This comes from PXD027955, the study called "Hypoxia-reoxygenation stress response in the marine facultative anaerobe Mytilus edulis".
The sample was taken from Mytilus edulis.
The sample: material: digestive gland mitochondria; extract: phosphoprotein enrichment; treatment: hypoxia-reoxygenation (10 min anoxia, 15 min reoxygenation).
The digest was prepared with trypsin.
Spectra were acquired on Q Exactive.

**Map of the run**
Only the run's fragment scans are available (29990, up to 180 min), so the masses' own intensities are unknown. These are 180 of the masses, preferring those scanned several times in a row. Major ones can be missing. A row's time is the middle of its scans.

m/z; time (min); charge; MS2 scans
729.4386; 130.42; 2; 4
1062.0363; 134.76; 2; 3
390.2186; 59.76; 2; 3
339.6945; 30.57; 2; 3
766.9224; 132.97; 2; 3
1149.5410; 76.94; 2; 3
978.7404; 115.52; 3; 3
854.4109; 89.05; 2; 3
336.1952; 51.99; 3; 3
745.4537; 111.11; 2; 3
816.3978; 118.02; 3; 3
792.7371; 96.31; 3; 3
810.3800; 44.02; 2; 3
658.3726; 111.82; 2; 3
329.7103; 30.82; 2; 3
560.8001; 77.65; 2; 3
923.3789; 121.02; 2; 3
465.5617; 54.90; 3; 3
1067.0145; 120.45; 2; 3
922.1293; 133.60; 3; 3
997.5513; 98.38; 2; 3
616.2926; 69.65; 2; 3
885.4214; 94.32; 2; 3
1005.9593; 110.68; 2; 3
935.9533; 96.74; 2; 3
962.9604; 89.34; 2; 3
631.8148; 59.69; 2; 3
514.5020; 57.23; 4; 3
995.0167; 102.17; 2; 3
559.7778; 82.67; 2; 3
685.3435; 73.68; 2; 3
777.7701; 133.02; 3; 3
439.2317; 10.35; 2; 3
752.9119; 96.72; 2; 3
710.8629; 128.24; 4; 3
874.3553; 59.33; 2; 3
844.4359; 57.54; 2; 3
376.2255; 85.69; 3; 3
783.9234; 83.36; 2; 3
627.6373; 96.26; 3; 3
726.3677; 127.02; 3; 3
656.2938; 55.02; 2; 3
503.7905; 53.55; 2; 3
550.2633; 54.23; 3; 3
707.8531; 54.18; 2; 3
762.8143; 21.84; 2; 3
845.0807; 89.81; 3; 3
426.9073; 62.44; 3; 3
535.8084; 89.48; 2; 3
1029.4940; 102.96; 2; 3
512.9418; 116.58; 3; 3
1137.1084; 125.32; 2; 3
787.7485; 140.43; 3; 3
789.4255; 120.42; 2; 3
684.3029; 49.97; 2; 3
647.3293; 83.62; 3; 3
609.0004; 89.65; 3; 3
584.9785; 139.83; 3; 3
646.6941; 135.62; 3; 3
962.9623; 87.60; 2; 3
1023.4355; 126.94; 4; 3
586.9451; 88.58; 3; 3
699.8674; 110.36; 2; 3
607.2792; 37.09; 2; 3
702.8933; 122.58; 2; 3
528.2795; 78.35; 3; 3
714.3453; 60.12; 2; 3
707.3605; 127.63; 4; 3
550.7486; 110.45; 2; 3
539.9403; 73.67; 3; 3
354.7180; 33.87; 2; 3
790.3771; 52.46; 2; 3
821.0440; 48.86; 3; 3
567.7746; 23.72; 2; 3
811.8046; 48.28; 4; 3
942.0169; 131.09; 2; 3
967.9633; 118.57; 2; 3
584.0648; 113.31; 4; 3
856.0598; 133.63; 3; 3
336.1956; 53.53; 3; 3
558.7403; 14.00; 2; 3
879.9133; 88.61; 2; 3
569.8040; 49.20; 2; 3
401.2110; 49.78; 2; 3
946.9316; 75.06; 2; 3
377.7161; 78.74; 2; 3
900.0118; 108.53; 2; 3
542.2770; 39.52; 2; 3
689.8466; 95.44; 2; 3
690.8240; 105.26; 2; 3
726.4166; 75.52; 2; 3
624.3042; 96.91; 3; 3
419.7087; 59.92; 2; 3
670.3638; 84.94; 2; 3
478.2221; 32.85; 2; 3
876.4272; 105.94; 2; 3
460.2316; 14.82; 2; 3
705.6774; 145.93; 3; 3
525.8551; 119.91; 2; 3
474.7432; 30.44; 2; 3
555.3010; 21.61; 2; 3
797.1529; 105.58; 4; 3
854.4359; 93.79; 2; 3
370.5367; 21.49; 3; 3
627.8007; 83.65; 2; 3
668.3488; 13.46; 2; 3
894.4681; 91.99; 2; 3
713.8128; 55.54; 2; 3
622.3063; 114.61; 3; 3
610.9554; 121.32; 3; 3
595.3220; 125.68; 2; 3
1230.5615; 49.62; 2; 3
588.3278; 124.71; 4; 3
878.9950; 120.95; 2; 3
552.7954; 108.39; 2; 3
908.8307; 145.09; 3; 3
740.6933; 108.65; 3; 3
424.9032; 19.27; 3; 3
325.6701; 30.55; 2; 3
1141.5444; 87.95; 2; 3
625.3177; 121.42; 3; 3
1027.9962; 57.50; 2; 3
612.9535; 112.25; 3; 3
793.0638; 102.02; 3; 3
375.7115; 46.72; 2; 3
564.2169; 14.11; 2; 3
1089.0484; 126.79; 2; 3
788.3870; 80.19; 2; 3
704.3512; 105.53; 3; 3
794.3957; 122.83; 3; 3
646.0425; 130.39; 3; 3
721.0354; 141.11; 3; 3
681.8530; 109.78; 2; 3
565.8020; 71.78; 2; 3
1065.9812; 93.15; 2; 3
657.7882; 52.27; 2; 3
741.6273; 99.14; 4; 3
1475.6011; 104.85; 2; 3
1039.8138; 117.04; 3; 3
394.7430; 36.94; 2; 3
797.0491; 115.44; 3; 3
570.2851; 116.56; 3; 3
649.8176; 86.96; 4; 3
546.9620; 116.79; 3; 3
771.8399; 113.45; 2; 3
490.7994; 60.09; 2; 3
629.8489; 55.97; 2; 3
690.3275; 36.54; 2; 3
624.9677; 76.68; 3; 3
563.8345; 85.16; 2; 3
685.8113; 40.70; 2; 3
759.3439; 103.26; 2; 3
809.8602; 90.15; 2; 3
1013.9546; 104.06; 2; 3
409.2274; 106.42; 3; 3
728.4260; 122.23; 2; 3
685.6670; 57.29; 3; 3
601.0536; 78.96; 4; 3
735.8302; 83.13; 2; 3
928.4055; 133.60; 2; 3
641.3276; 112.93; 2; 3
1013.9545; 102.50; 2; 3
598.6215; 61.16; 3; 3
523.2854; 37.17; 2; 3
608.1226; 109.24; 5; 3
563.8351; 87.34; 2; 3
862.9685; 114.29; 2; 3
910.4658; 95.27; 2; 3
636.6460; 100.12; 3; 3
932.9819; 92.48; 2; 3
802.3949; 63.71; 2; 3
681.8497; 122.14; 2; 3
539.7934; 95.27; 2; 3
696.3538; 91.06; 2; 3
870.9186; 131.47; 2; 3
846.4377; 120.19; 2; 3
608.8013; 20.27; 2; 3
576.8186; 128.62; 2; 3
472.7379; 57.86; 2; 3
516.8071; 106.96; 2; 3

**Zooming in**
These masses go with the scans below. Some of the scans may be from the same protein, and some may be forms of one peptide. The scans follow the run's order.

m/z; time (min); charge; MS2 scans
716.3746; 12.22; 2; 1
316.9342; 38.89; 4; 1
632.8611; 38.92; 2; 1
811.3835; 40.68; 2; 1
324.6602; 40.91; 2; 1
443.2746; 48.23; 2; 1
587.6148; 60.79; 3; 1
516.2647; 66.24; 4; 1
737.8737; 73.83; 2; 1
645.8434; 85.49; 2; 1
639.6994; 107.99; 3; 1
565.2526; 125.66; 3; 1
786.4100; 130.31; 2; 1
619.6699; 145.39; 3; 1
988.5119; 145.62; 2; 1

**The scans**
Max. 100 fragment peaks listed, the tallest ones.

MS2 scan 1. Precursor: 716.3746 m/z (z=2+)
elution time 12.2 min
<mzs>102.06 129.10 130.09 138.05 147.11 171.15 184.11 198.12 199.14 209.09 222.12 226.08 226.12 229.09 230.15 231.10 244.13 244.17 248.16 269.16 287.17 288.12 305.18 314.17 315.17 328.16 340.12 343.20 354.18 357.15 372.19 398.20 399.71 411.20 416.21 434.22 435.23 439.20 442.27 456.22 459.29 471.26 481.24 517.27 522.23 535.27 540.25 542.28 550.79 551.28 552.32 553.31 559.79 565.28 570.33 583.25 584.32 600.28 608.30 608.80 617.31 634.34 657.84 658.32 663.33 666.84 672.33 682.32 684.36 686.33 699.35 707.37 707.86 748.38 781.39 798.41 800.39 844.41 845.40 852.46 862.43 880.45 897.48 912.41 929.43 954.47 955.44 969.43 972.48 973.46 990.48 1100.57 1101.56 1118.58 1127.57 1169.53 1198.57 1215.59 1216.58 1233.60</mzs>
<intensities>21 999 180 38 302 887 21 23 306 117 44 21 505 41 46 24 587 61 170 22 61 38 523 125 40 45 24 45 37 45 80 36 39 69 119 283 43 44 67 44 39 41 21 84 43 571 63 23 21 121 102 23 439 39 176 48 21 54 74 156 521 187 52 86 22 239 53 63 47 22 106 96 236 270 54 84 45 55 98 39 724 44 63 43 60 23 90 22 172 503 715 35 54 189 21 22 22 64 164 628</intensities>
Hits:
* VVDKQNNVTEGTK | likely, 75%
Marked peaks: 129.10 (y1-H2O) | 171.15 (a2) | 862.43 (y8) | 990.48 (y9) | 1233.60 (y11) | 244.13 (int(DK)) | 535.27 (y5) | 305.18 (y3) | 617.31 (y11²⁺) | 973.46 (y9-NH3) | 559.79 (y10²⁺) | 199.14 (b2) | 147.11 (y1) | 434.22 (y4) | 748.38 (y7) | 666.84 (y12²⁺) | 707.86 (precursor-NH3²⁺) | 1118.58 (y10) | 634.34 (y6) | 130.09 (y1-NH3) | 570.33 (b5) | 972.48 (y9-H2O) | 248.16 (y2) | 1216.58 (y11-NH3) | 608.80 (y11-NH3²⁺) | 314.17 (b3) | 551.28 (y10-NH3²⁺) | 416.21 (y4-H2O) | 552.32 (b5-H2O) | 845.40 (y8-NH3) | 707.37 (precursor-H2O²⁺) | 658.32 (y12-NH3²⁺) | 798.41 (b7) | 517.27 (y5-H2O) | 372.19 (int(DKQ)) | 608.30 (y11-H2O²⁺) | 442.27 (b4) | 1215.59 (y11-H2O) | 897.48 (b8) | 287.17 (y3-H2O) | 844.41 (y8-H2O) | 781.39 (b7-NH3) | 657.84 (y12-H2O²⁺) | 684.36 (b6) | 230.15 (y2-H2O) | 328.16 (int(NNV)) | 343.20 (int(VDK)) | 357.15 (int(QNN)) | 456.22 (int(QNNV)) | 880.45 (b8-NH3) | 471.26 (int(VDKQ)) | 229.09 (int(NN)) | 399.71 (b7²⁺) | 288.12 (int(TEG)) | 1100.57 (y10-H2O) | 231.10 (int(TE)) | 102.06 (immonium E) | 1127.57 (b10) | 550.79 (y10-H2O²⁺)

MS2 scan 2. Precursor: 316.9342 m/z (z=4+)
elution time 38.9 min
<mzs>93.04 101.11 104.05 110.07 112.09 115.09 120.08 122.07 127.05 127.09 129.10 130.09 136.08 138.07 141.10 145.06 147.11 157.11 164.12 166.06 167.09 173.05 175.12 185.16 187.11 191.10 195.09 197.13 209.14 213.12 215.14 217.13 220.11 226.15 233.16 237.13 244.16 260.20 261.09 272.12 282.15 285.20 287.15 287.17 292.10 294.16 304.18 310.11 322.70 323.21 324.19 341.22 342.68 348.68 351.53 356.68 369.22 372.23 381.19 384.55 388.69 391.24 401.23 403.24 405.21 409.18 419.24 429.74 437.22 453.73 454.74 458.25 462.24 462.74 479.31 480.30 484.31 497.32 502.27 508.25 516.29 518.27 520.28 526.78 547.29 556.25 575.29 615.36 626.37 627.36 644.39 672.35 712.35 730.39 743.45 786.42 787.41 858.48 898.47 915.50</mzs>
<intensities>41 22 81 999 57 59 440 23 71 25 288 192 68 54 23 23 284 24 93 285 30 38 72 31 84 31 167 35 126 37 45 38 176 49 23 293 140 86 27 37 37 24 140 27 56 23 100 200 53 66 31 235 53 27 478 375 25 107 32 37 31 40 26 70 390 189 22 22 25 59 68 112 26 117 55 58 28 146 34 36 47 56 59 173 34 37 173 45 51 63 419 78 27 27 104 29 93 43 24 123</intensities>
Hits:
* LVHGDVFRPPK | confident, 99%
Source protein: Transmembrane 9 superfamily member (MEDL_4754, A0A8S3Q2D0)
Marked peaks: 110.07 (immonium H) | 351.53 (y9³⁺) | 120.08 (immonium F) | 644.39 (y5) | 237.13 (int(VH)) | 129.10 (y1-H2O) | 147.11 (y1) | 341.22 (y3) | 310.11 (int(HGD)) | 130.09 (y1-NH3) | 409.18 (int(VHGD)) | 526.78 (y9²⁺) | 195.09 (int(HG)) | 497.32 (y4) | 244.16 (y2) | 209.14 (int(VH-CO)) | 915.50 (y8) | 458.25 (y8²⁺) | 372.23 (y6²⁺) | 743.45 (y6) | 304.18 (int(FR)) | 403.24 (int(VFR)) | 323.21 (y3-H2O) | 627.36 (y5-NH3) | 112.09 (immonium R-NH3) | 518.27 (y9-NH3²⁺) | 479.31 (y4-H2O) | 322.70 (y5²⁺) | 226.15 (y2-H2O) | 858.48 (y7) | 173.05 (int(GD)) | 272.12 (int(GDV)) | 384.55 (y10³⁺) | 324.19 (y3-NH3) | 185.16 (a2) | 167.09 (int(HG-CO)) | 401.23 (int(FRP)) | 898.47 (y8-NH3) | 294.16 (int(VHG)) | 145.06 (int(GD-CO)) | 429.74 (y7²⁺) | 101.11 (immonium K)

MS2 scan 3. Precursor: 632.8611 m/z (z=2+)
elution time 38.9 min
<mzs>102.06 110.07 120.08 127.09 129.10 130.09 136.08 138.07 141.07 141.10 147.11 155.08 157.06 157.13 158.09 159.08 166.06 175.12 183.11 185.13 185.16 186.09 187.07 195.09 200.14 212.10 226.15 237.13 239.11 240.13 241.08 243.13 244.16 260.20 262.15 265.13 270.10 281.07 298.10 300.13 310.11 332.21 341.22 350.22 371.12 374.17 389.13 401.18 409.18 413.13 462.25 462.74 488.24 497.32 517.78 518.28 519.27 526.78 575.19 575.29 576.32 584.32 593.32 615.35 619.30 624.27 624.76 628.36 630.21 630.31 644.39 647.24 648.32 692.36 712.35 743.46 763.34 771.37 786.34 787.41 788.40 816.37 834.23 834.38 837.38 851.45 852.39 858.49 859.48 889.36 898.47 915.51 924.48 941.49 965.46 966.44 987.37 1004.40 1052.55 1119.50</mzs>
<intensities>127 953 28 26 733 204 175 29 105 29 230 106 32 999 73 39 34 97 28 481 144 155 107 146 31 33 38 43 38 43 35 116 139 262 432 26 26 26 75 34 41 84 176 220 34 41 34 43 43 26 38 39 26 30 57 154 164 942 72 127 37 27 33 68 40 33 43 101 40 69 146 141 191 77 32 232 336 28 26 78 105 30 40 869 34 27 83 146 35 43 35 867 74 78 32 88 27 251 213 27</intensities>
The same neutral mass as scan 2, in a different charge state and at about the same time. Shared peaks include scan 2's y2, y3, y4, y5, y6, y7, y8 and y9²⁺.
Hits:
* LVHGDVFRPPK | confident, 99%
Source protein: Transmembrane 9 superfamily member (MEDL_4754, A0A8S3Q2D0)
Marked peaks: 110.07 (immonium H) | 526.78 (y9²⁺) | 915.51 (y8) | 129.10 (y1-H2O) | 743.46 (y6) | 147.11 (y1) | 350.22 (b3) | 1052.55 (y9) | 130.09 (y1-NH3) | 341.22 (y3) | 518.28 (y9-NH3²⁺) | 858.49 (y7) | 644.39 (y5) | 185.16 (a2) | 244.16 (y2) | 332.21 (b3-H2O) | 517.78 (y9-H2O²⁺) | 409.18 (int(VHGD)) | 310.11 (int(HGD)) | 226.15 (y2-H2O) | 576.32 (y10²⁺) | 898.47 (y8-NH3) | 497.32 (y4) | 120.08 (immonium F)

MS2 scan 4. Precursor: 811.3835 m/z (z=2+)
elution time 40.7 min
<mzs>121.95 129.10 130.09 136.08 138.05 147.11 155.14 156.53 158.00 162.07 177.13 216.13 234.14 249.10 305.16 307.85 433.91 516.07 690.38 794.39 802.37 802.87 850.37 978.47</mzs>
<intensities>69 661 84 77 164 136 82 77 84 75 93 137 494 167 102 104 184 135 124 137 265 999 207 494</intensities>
Hits: no peptide assigned

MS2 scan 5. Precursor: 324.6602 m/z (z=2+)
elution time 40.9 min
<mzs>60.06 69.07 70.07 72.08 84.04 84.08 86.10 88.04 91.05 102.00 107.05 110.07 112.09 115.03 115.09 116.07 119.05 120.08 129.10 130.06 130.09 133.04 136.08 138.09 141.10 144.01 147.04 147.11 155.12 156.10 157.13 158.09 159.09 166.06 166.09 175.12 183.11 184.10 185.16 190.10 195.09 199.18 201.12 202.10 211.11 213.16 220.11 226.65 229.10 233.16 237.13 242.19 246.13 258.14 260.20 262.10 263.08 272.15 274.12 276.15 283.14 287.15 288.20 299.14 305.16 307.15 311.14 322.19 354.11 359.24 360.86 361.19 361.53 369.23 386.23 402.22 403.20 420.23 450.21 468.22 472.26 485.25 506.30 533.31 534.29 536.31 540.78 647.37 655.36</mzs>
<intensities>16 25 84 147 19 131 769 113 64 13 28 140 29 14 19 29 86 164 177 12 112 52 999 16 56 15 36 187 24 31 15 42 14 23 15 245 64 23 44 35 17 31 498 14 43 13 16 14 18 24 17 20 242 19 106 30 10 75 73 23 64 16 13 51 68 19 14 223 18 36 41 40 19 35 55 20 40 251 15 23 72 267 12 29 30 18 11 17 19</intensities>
Hits: unassigned

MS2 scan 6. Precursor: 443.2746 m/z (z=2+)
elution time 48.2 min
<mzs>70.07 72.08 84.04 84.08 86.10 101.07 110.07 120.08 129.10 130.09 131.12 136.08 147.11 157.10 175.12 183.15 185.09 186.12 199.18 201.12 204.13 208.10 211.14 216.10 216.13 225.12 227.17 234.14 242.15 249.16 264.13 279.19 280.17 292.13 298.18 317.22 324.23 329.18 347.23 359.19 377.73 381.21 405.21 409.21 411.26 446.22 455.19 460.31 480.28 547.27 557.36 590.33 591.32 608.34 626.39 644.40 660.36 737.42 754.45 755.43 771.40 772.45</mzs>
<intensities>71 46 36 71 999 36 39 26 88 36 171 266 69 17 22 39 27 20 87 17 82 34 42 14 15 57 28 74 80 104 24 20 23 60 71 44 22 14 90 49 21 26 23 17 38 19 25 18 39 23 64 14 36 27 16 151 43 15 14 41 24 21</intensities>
Hits:
* LQSPILSK | confident, 99%
Source protein: MRPS27 (MEDL_52576, A0A8S3UC83)
Marked peaks: 86.10 (immonium L/I) | 644.40 (y6) | 347.23 (y3) | 129.10 (y1-H2O) | 199.18 (int(IL-CO)) | 242.15 (b2) | 234.14 (y2) | 298.18 (int(SPI)) | 70.07 (immonium P) | 84.08 (immonium K-NH3) | 147.11 (y1) | 557.36 (y5) | 225.12 (b2-NH3) | 211.14 (int(PI)) | 755.43 (y7-NH3) | 183.15 (int(PI-CO)) | 411.26 (int(SPIL)) | 130.09 (y1-NH3) | 101.07 (immonium Q) | 84.04 (immonium Q-NH3) | 227.17 (int(IL)) | 185.09 (int(SP)) | 280.17 (int(SPI-H2O)) | 324.23 (int(PIL)) | 772.45 (y7) | 377.73 (y7-H2O²⁺) | 279.19 (y5²⁺) | 460.31 (y4) | 201.12 (int(LS)) | 157.10 (int(SP-CO)) | 409.21 (b4-NH3) | 626.39 (y6-H2O) | 216.13 (y2-H2O) | 216.10 (int(QS)) | 754.45 (y7-H2O) | 329.18 (b3)

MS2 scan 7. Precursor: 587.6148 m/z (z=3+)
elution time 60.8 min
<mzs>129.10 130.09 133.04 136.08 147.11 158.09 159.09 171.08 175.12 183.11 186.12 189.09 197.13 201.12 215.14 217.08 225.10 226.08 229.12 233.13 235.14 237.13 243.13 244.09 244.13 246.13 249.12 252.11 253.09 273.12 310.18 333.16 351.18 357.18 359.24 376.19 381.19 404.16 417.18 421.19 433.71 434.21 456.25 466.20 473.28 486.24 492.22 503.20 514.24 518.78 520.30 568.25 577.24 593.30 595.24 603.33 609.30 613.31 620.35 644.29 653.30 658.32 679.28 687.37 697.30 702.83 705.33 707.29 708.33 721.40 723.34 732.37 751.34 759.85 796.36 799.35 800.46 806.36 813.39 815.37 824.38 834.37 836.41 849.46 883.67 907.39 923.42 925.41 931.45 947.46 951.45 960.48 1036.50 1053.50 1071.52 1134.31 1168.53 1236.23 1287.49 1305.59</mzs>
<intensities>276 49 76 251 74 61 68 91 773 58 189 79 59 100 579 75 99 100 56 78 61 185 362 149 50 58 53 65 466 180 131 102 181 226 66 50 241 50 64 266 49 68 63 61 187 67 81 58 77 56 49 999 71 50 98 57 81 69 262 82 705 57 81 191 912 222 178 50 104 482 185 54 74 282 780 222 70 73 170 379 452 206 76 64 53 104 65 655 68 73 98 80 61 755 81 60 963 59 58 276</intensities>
Hits:
* IENVHDKEVEFMDR | confident, 99%
Source protein: MRPS27 (MEDL_52576, A0A8S3UC83)
Marked peaks: 568.25 (y4) | 1168.53 (y9) | 697.30 (y5) | 796.36 (y6) | 175.12 (y1) | 1053.50 (y8) | 653.30 (y10²⁺) | 925.41 (y7) | 215.14 (a2) | 253.09 (int(HD)) | 824.38 (y13²⁺) | 815.37 (y13-H2O²⁺) | 243.13 (b2) | 759.85 (y12²⁺) | 1305.59 (y10) | 421.19 (y3) | 381.19 (int(HDK)) | 357.18 (b3) | 702.83 (y11²⁺) | 237.13 (int(VH)) | 351.18 (int(NVH)) | 273.12 (y2-NH3) | 244.09 (int(EN)) | 907.39 (y7-H2O) | 708.33 (b6) | 226.08 (int(EN-H2O)) | 201.12 (int(EV-CO)) | 225.10 (int(HD-CO)) | 644.29 (y10-H2O²⁺) | 679.28 (y5-H2O) | 751.34 (y12-NH3²⁺) | 947.46 (b8-H2O) | 456.25 (b4) | 158.09 (y1-NH3) | 466.20 (int(NVHD)) | 229.12 (int(EV)) | 593.30 (b5) | 244.13 (int(DK)) | 404.16 (y3-NH3)

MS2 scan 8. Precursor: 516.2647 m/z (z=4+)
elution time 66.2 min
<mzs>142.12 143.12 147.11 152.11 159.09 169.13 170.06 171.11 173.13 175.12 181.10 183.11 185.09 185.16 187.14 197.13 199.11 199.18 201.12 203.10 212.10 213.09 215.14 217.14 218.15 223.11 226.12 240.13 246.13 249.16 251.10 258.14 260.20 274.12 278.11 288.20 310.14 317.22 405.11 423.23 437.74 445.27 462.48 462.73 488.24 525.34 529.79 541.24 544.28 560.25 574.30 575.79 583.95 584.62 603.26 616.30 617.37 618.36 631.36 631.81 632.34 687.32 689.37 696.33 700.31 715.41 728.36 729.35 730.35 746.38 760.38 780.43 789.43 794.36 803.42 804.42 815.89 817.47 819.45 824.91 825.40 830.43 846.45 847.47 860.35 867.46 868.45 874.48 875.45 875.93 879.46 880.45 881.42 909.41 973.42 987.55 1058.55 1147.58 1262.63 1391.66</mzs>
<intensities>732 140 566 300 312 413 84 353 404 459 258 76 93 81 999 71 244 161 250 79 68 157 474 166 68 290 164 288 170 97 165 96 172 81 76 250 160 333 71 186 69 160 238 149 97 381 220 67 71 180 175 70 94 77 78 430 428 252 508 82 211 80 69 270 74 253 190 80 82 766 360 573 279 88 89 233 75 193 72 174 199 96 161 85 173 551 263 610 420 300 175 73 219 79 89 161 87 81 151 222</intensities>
Hits:
* LTPTEKEDC(cam)IKDWQGIK via the M+1 peak | confident, 99%
Source protein: MRPS27 (MEDL_52576, A0A8S3UC83)
Marked peaks: 187.14 (a2) | 746.38 (y6) | 874.48 (y7) | 147.11 (y1) | 631.36 (y5) | 215.14 (b2) | 616.30 (y15³⁺) | 760.38 (y12²⁺) | 317.22 (y3) | 159.09 (immonium W) | 696.33 (y11²⁺) | 462.48 (y15⁴⁺) | 1391.66 (y11) | 825.40 (y13²⁺ iso1) | 728.36 (y6-H2O) | 574.30 (y9²⁺) | 824.91 (y13²⁺) | 260.20 (y2) | 987.55 (y8) | 445.27 (y4) | 1262.63 (y10) | 462.73 (y15⁴⁺ iso1) | 583.95 (y14³⁺) | 730.35 (y6-NH3 iso1) | 631.81 (y10²⁺) | 1147.58 (y9) | 687.32 (y11-H2O²⁺) | 729.35 (y6-NH3) | 815.89 (y13-H2O²⁺) | 700.31 (int(PTEKED)) | 197.13 (b2-H2O) | 405.11 (int(EDC(cam))) | 437.74 (y7²⁺)

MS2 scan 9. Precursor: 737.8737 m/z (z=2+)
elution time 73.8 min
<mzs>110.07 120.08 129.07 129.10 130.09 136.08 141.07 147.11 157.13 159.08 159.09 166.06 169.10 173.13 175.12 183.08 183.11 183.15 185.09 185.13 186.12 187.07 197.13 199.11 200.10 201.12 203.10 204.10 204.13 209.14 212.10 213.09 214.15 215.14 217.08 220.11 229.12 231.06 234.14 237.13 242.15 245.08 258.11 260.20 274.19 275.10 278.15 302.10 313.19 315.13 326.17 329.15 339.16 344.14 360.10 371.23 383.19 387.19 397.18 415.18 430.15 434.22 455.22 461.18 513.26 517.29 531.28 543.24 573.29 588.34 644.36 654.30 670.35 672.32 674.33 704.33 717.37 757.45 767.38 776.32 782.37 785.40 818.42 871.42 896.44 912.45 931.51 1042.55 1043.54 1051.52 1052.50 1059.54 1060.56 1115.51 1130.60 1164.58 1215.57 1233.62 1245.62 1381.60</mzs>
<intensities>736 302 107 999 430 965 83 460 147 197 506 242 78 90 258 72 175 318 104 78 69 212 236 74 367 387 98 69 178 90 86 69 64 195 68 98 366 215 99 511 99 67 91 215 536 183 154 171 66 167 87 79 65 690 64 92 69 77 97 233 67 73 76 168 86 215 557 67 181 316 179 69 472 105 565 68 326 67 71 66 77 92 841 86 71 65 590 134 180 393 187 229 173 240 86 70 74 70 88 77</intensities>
Hits:
* LDDAQLTEAQELK via the M+1 peak | confident, 99%
Source protein: non-specific serine/threonine protein kinase (MEDL_44486, A0A8S3TPM7)
Marked peaks: 129.10 (y1-H2O) | 818.42 (y7) | 344.14 (b3) | 931.51 (y8) | 147.11 (y1) | 130.09 (y1-NH3) | 201.12 (a2) | 229.12 (b2) | 717.37 (y6) | 588.34 (y5) | 415.18 (b4) | 517.29 (y4) | 260.20 (y2) | 302.10 (int(DDA)) | 315.13 (int(DAQ)) | 1042.55 (y9-NH3) | 672.32 (y12-NH3²⁺) | 397.18 (b4-H2O) | 371.23 (y3-H2O) | 1245.62 (y11) | 1130.60 (y10) | 329.15 (int(EAQ)) | 387.19 (a4) | 543.24 (b5) | 313.19 (int(AQL))

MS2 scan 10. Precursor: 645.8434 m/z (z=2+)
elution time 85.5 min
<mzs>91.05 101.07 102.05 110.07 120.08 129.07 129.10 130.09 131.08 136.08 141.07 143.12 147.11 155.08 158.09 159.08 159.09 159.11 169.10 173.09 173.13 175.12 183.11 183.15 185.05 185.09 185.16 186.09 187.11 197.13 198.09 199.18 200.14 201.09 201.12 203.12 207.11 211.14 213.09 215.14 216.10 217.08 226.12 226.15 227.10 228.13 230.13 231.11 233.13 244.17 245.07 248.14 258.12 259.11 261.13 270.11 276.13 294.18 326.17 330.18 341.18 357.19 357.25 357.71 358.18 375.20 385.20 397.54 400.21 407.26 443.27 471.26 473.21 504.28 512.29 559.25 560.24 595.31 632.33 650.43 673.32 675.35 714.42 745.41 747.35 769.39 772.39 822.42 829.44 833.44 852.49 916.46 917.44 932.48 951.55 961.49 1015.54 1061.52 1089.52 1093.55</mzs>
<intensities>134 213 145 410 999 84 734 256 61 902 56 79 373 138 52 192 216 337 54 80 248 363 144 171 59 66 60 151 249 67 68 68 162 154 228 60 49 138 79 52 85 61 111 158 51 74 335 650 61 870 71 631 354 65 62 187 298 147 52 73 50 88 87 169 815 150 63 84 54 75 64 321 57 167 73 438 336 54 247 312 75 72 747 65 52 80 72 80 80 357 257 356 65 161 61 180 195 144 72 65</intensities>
Hits:
* QFVSDPIM(ox)IPK | confident, 99%
Source protein: E1.3.3.6 (MEDL_4400, A0A8S3PY99)
Marked peaks: 120.08 (immonium F) | 244.17 (y2) | 358.18 (b3-NH3) | 714.42 (y6) | 129.10 (y1-H2O) | 248.14 (a2) | 559.25 (b5-H2O) | 147.11 (y1) | 258.12 (b2-H2O) | 560.24 (b5-NH3) | 471.26 (int(PIM(ox)I)) | 276.13 (b2) | 130.09 (y1-NH3) | 101.07 (a1) | 1015.54 (y9) | 357.71 (y6²⁺) | 504.28 (y4) | 226.15 (y2-H2O) | 375.20 (b3) | 357.19 (b3-H2O) | 357.25 (y3) | 769.39 (b7-H2O) | 829.44 (y7) | 259.11 (b2-NH3) | 951.55 (y9-CH4SO) | 473.21 (int(DPIM(ox))) | 326.17 (int(DPI))

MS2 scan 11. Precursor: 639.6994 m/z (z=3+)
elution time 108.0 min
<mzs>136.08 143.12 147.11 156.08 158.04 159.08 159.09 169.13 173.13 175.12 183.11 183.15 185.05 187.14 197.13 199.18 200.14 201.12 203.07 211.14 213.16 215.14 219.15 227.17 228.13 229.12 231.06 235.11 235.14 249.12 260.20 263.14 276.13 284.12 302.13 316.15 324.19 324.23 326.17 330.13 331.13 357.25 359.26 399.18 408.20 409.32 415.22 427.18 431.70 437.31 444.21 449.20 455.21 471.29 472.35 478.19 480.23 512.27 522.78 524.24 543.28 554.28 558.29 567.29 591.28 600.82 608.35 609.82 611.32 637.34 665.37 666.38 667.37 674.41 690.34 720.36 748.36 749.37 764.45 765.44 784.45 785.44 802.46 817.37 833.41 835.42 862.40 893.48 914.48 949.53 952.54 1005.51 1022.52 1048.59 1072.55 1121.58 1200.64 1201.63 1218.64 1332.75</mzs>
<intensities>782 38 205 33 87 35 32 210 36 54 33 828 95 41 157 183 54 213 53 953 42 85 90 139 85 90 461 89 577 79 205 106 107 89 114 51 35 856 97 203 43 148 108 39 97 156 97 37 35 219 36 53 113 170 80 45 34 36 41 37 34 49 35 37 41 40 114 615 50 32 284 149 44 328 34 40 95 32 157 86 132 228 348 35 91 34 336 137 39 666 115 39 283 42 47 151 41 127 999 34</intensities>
Hits:
* YVPILIPVEEVGHNPLK | confident, 99%
Source protein: ERCC1 (MEDL_29442, A0A8S3S1E6)
Marked peaks: 1218.64 (y11) | 324.23 (int(PIL)) | 136.08 (immonium Y) | 609.82 (y11²⁺) | 235.14 (a2) | 665.37 (y6) | 1022.52 (y9) | 437.31 (int(PILI)) | 260.20 (y2) | 147.11 (y1) | 471.29 (y4) | 1121.58 (y10) | 357.25 (y3) | 893.48 (y8) | 608.35 (y5) | 455.21 (int(PVEE)) | 263.14 (b2) | 408.20 (int(VGHN)) | 326.17 (int(PVE)) | 554.28 (int(PVEEV)) | 1200.64 (y11-H2O) | 600.82 (y11-H2O²⁺) | 1005.51 (y9-NH3)

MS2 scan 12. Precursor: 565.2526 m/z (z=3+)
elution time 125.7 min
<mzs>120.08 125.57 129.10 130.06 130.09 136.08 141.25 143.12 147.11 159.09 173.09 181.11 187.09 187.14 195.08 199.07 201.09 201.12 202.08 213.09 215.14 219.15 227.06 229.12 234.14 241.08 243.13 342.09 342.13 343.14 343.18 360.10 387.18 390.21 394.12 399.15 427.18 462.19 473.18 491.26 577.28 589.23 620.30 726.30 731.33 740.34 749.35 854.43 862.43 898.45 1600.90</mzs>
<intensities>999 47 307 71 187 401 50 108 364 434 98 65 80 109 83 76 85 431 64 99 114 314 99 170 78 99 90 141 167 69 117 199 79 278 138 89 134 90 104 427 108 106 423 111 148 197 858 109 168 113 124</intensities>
Hits:
* EDDLEETLEETGWK | confident, 99%
Source protein: Transmembrane 9 superfamily member (MEDL_4754, A0A8S3Q2D0)
Marked peaks: 749.35 (y6) | 159.09 (immonium W) | 491.26 (y4) | 620.30 (y5) | 147.11 (y1) | 129.10 (y1-H2O) | 390.21 (y3) | 360.10 (b3) | 130.09 (y1-NH3) | 862.43 (y7) | 731.33 (y6-H2O) | 342.09 (b3-H2O) | 473.18 (b4) | 227.06 (b2-H2O)

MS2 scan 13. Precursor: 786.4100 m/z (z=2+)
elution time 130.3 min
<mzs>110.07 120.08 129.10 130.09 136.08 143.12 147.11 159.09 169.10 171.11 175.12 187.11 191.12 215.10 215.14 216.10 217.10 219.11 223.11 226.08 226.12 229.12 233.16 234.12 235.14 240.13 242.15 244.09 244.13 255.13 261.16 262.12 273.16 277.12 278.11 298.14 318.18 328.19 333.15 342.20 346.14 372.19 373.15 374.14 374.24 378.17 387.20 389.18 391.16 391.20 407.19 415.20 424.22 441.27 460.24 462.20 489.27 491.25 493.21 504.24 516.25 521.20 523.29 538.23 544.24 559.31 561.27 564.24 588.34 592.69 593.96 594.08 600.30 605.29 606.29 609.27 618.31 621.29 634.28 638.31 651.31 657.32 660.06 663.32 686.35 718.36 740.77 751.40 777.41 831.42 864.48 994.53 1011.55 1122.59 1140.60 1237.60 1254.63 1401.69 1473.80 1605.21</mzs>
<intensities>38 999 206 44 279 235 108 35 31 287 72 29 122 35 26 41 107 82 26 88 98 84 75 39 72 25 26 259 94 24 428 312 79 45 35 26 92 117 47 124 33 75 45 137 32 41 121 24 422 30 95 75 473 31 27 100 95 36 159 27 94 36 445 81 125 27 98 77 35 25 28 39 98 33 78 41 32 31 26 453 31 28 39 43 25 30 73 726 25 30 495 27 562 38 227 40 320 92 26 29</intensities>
Hits:
* VAFNEFILDVYNK | confident, 99%
Source protein: MRPS27 (MEDL_52576, A0A8S3UC83)
Marked peaks: 120.08 (immonium F) | 751.40 (y6) | 1011.55 (y8) | 864.48 (y7) | 424.22 (y3) | 638.31 (y5) | 523.29 (y4) | 261.16 (y2) | 391.16 (int(FNE)) | 1254.63 (y10) | 262.12 (int(FN)) | 171.11 (b2) | 136.08 (immonium Y) | 244.09 (int(NE)) | 143.12 (a2) | 1140.60 (y9) | 129.10 (y1-H2O) | 544.24 (b5-NH3) | 342.20 (int(ILD)) | 191.12 (int(AF-CO)) | 328.19 (int(LDV)) | 147.11 (y1) | 462.20 (int(AFNE)) | 561.27 (b5) | 407.19 (y3-NH3) | 489.27 (int(FILD)) | 244.13 (y2-NH3) | 318.18 (b3) | 1401.69 (y11) | 226.08 (int(NE-H2O)) | 229.12 (int(LD)) | 219.11 (int(AF)) | 415.20 (b4-NH3) | 333.15 (int(AFN)) | 277.12 (int(EF)) | 373.15 (int(FNE-H2O)) | 130.09 (y1-NH3) | 216.10 (int(NE-CO)) | 378.17 (int(DVY)) | 1237.60 (y10-NH3) | 234.12 (int(FN-CO)) | 1122.59 (y9-H2O) | 491.25 (int(LDVY)) | 278.11 (int(YN)) | 215.10 (int(DV)) | 374.24 (int(FIL)) | 441.27 (int(ILDV)) | 621.29 (y5-NH3) | 187.11 (int(DV-CO)) | 504.24 (int(NEFI))

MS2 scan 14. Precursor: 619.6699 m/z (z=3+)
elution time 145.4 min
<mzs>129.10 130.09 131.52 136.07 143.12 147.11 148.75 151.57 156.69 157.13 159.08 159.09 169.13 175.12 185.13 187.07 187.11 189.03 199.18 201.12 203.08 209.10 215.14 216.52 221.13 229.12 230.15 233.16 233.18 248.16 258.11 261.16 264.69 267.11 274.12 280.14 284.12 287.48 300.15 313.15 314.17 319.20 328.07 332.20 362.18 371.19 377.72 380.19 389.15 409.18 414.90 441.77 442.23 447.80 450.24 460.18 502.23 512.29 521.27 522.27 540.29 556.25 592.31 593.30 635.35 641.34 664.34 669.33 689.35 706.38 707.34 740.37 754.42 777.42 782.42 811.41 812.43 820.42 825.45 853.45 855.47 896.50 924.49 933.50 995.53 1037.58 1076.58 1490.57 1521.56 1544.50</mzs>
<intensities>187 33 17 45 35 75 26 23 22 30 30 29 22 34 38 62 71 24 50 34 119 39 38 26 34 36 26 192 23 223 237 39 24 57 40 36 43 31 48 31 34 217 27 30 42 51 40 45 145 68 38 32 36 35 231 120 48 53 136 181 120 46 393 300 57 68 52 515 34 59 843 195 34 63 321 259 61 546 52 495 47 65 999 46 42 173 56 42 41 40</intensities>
Hits:
* IFAAHELAAIIDAAMATK | confident, 99%
Source protein: E1.3.3.6 (MEDL_4400, A0A8S3PY99)
Marked peaks: 924.49 (b9) | 707.34 (y7) | 820.42 (y8) | 669.33 (b6) | 853.45 (b8) | 592.31 (y6) | 782.42 (b7) | 258.11 (int(DAA)) | 450.24 (y4) | 248.16 (y2) | 319.20 (y3) | 233.16 (a2) | 129.10 (y1-H2O) | 1037.58 (b10) | 389.15 (int(DAAM)) | 521.27 (y5) | 540.29 (b5) | 203.08 (int(AM)) | 147.11 (y1) | 641.34 (a6) | 409.18 (int(AAHE)) | 896.50 (a9) | 187.07 (int(DA)) | 267.11 (int(HE)) | 512.29 (a5) | 825.45 (a8) | 371.19 (int(IDAA)) | 300.15 (int(IDA)) | 933.50 (y9) | 380.19 (int(HEL)) | 362.18 (int(HEL-H2O)) | 274.12 (int(AAM)) | 261.16 (b2) | 209.10 (int(AH)) | 185.13 (int(LA)) | 229.12 (int(ID)) | 280.14 (int(AAH)) | 314.17 (int(ELA)) | 201.12 (int(ID-CO)) | 130.09 (y1-NH3) | 159.08 (int(DA-CO)) | 157.13 (int(LA-CO)) | 332.20 (b3) | 230.15 (y2-H2O)

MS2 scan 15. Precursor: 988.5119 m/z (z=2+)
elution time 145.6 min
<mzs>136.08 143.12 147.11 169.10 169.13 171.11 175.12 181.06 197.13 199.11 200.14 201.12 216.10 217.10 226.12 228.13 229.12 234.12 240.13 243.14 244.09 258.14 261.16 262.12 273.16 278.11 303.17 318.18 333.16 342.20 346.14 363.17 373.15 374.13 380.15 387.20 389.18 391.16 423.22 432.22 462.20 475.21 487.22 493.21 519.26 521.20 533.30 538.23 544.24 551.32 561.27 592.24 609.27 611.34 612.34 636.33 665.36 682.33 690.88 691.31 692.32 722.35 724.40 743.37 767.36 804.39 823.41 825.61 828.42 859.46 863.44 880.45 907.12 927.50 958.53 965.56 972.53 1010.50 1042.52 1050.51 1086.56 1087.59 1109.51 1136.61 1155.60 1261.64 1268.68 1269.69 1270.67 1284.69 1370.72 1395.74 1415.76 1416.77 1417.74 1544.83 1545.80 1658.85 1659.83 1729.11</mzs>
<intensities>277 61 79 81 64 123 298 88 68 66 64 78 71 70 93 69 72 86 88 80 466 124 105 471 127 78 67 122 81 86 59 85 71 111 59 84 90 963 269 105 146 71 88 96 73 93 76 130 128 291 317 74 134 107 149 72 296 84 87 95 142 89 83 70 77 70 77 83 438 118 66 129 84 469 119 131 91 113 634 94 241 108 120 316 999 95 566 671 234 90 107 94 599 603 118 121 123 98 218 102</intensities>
Compared with scan 13, the neutral mass is about 404.20 Da heavier. The peaks in common include scan 13's b2, b3, b5 and y1. Moved by the same mass: that scan's y2 to 665.36 (y5 here), y3 to 828.42 (y6 here), y4 to 927.50 (y7 here), y5 to 1042.52 (y8 here), y6 to 1155.60 (y9 here).
Hits:
* VAFNEFILDVYNKFEK | confident, 99%
Source protein: MRPS27 (MEDL_52576, A0A8S3UC83)
Marked peaks: 1155.60 (y9) | 391.16 (int(FNE)) | 1269.69 (y10 iso1) | 1042.52 (y8) | 1416.77 (y11 iso1) | 1415.76 (y11) | 1268.68 (y10) | 927.50 (y7) | 828.42 (y6) | 561.27 (b5) | 665.36 (y5) | 551.32 (y4) | 136.08 (immonium Y) | 423.22 (y3) | 462.20 (int(AFNE)) | 538.23 (int(FNEF)) | 544.24 (b5-NH3) | 258.14 (y2-H2O) | 171.11 (b2) | 318.18 (b3) | 432.22 (b4) | 1658.85 (y13) | 691.31 (b6-NH3) | 342.20 (int(ILD)) | 333.16 (int(AFN)) | 147.11 (y1) | 804.39 (b7-NH3) | 143.12 (a2)

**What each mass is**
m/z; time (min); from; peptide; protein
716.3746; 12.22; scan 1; VVDKQNNVTEGTK (uncertain); -
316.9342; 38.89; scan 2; LVHGDVFRPPK; Transmembrane 9 superfamily member (A0A8S3Q2D0)
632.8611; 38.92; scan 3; LVHGDVFRPPK; Transmembrane 9 superfamily member (A0A8S3Q2D0)
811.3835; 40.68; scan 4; unknown; -
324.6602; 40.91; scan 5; unknown; -
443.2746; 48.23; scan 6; LQSPILSK; MRPS27 (A0A8S3UC83)
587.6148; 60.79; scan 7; IENVHDKEVEFMDR; MRPS27 (A0A8S3UC83)
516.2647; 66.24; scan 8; LTPTEKEDC(cam)IKDWQGIK via the M+1 peak; MRPS27 (A0A8S3UC83)
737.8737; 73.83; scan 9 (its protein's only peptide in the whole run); LDDAQLTEAQELK via the M+1 peak; non-specific serine/threonine protein kinase (A0A8S3TPM7) (rests on one peptide)
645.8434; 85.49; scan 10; QFVSDPIM(ox)IPK; E1.3.3.6 (A0A8S3PY99)
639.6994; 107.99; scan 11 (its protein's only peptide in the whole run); YVPILIPVEEVGHNPLK; ERCC1 (A0A8S3S1E6) (rests on one peptide)
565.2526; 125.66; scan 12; EDDLEETLEETGWK; Transmembrane 9 superfamily member (A0A8S3Q2D0)
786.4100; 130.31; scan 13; VAFNEFILDVYNK; MRPS27 (A0A8S3UC83)
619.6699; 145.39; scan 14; IFAAHELAAIIDAAMATK; E1.3.3.6 (A0A8S3PY99)
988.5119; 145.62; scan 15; VAFNEFILDVYNKFEK; MRPS27 (A0A8S3UC83)

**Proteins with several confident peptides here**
- Scans 2, 3 and 12: 2 peptides of Transmembrane 9 superfamily member (MEDL_4754, A0A8S3Q2D0). These scans cover residues 77-101 of its 404 residues.
- Scans 6, 7, 8, 13 and 15: 5 peptides of MRPS27 (MEDL_52576, A0A8S3UC83). These scans cover residues 43-66, 81-94 and 331-347 of its 479 residues.
- Scans 10 and 14: 2 peptides of E1.3.3.6 (MEDL_4400, A0A8S3PY99). These scans cover residues 217-227 and 264-281 of its 390 residues.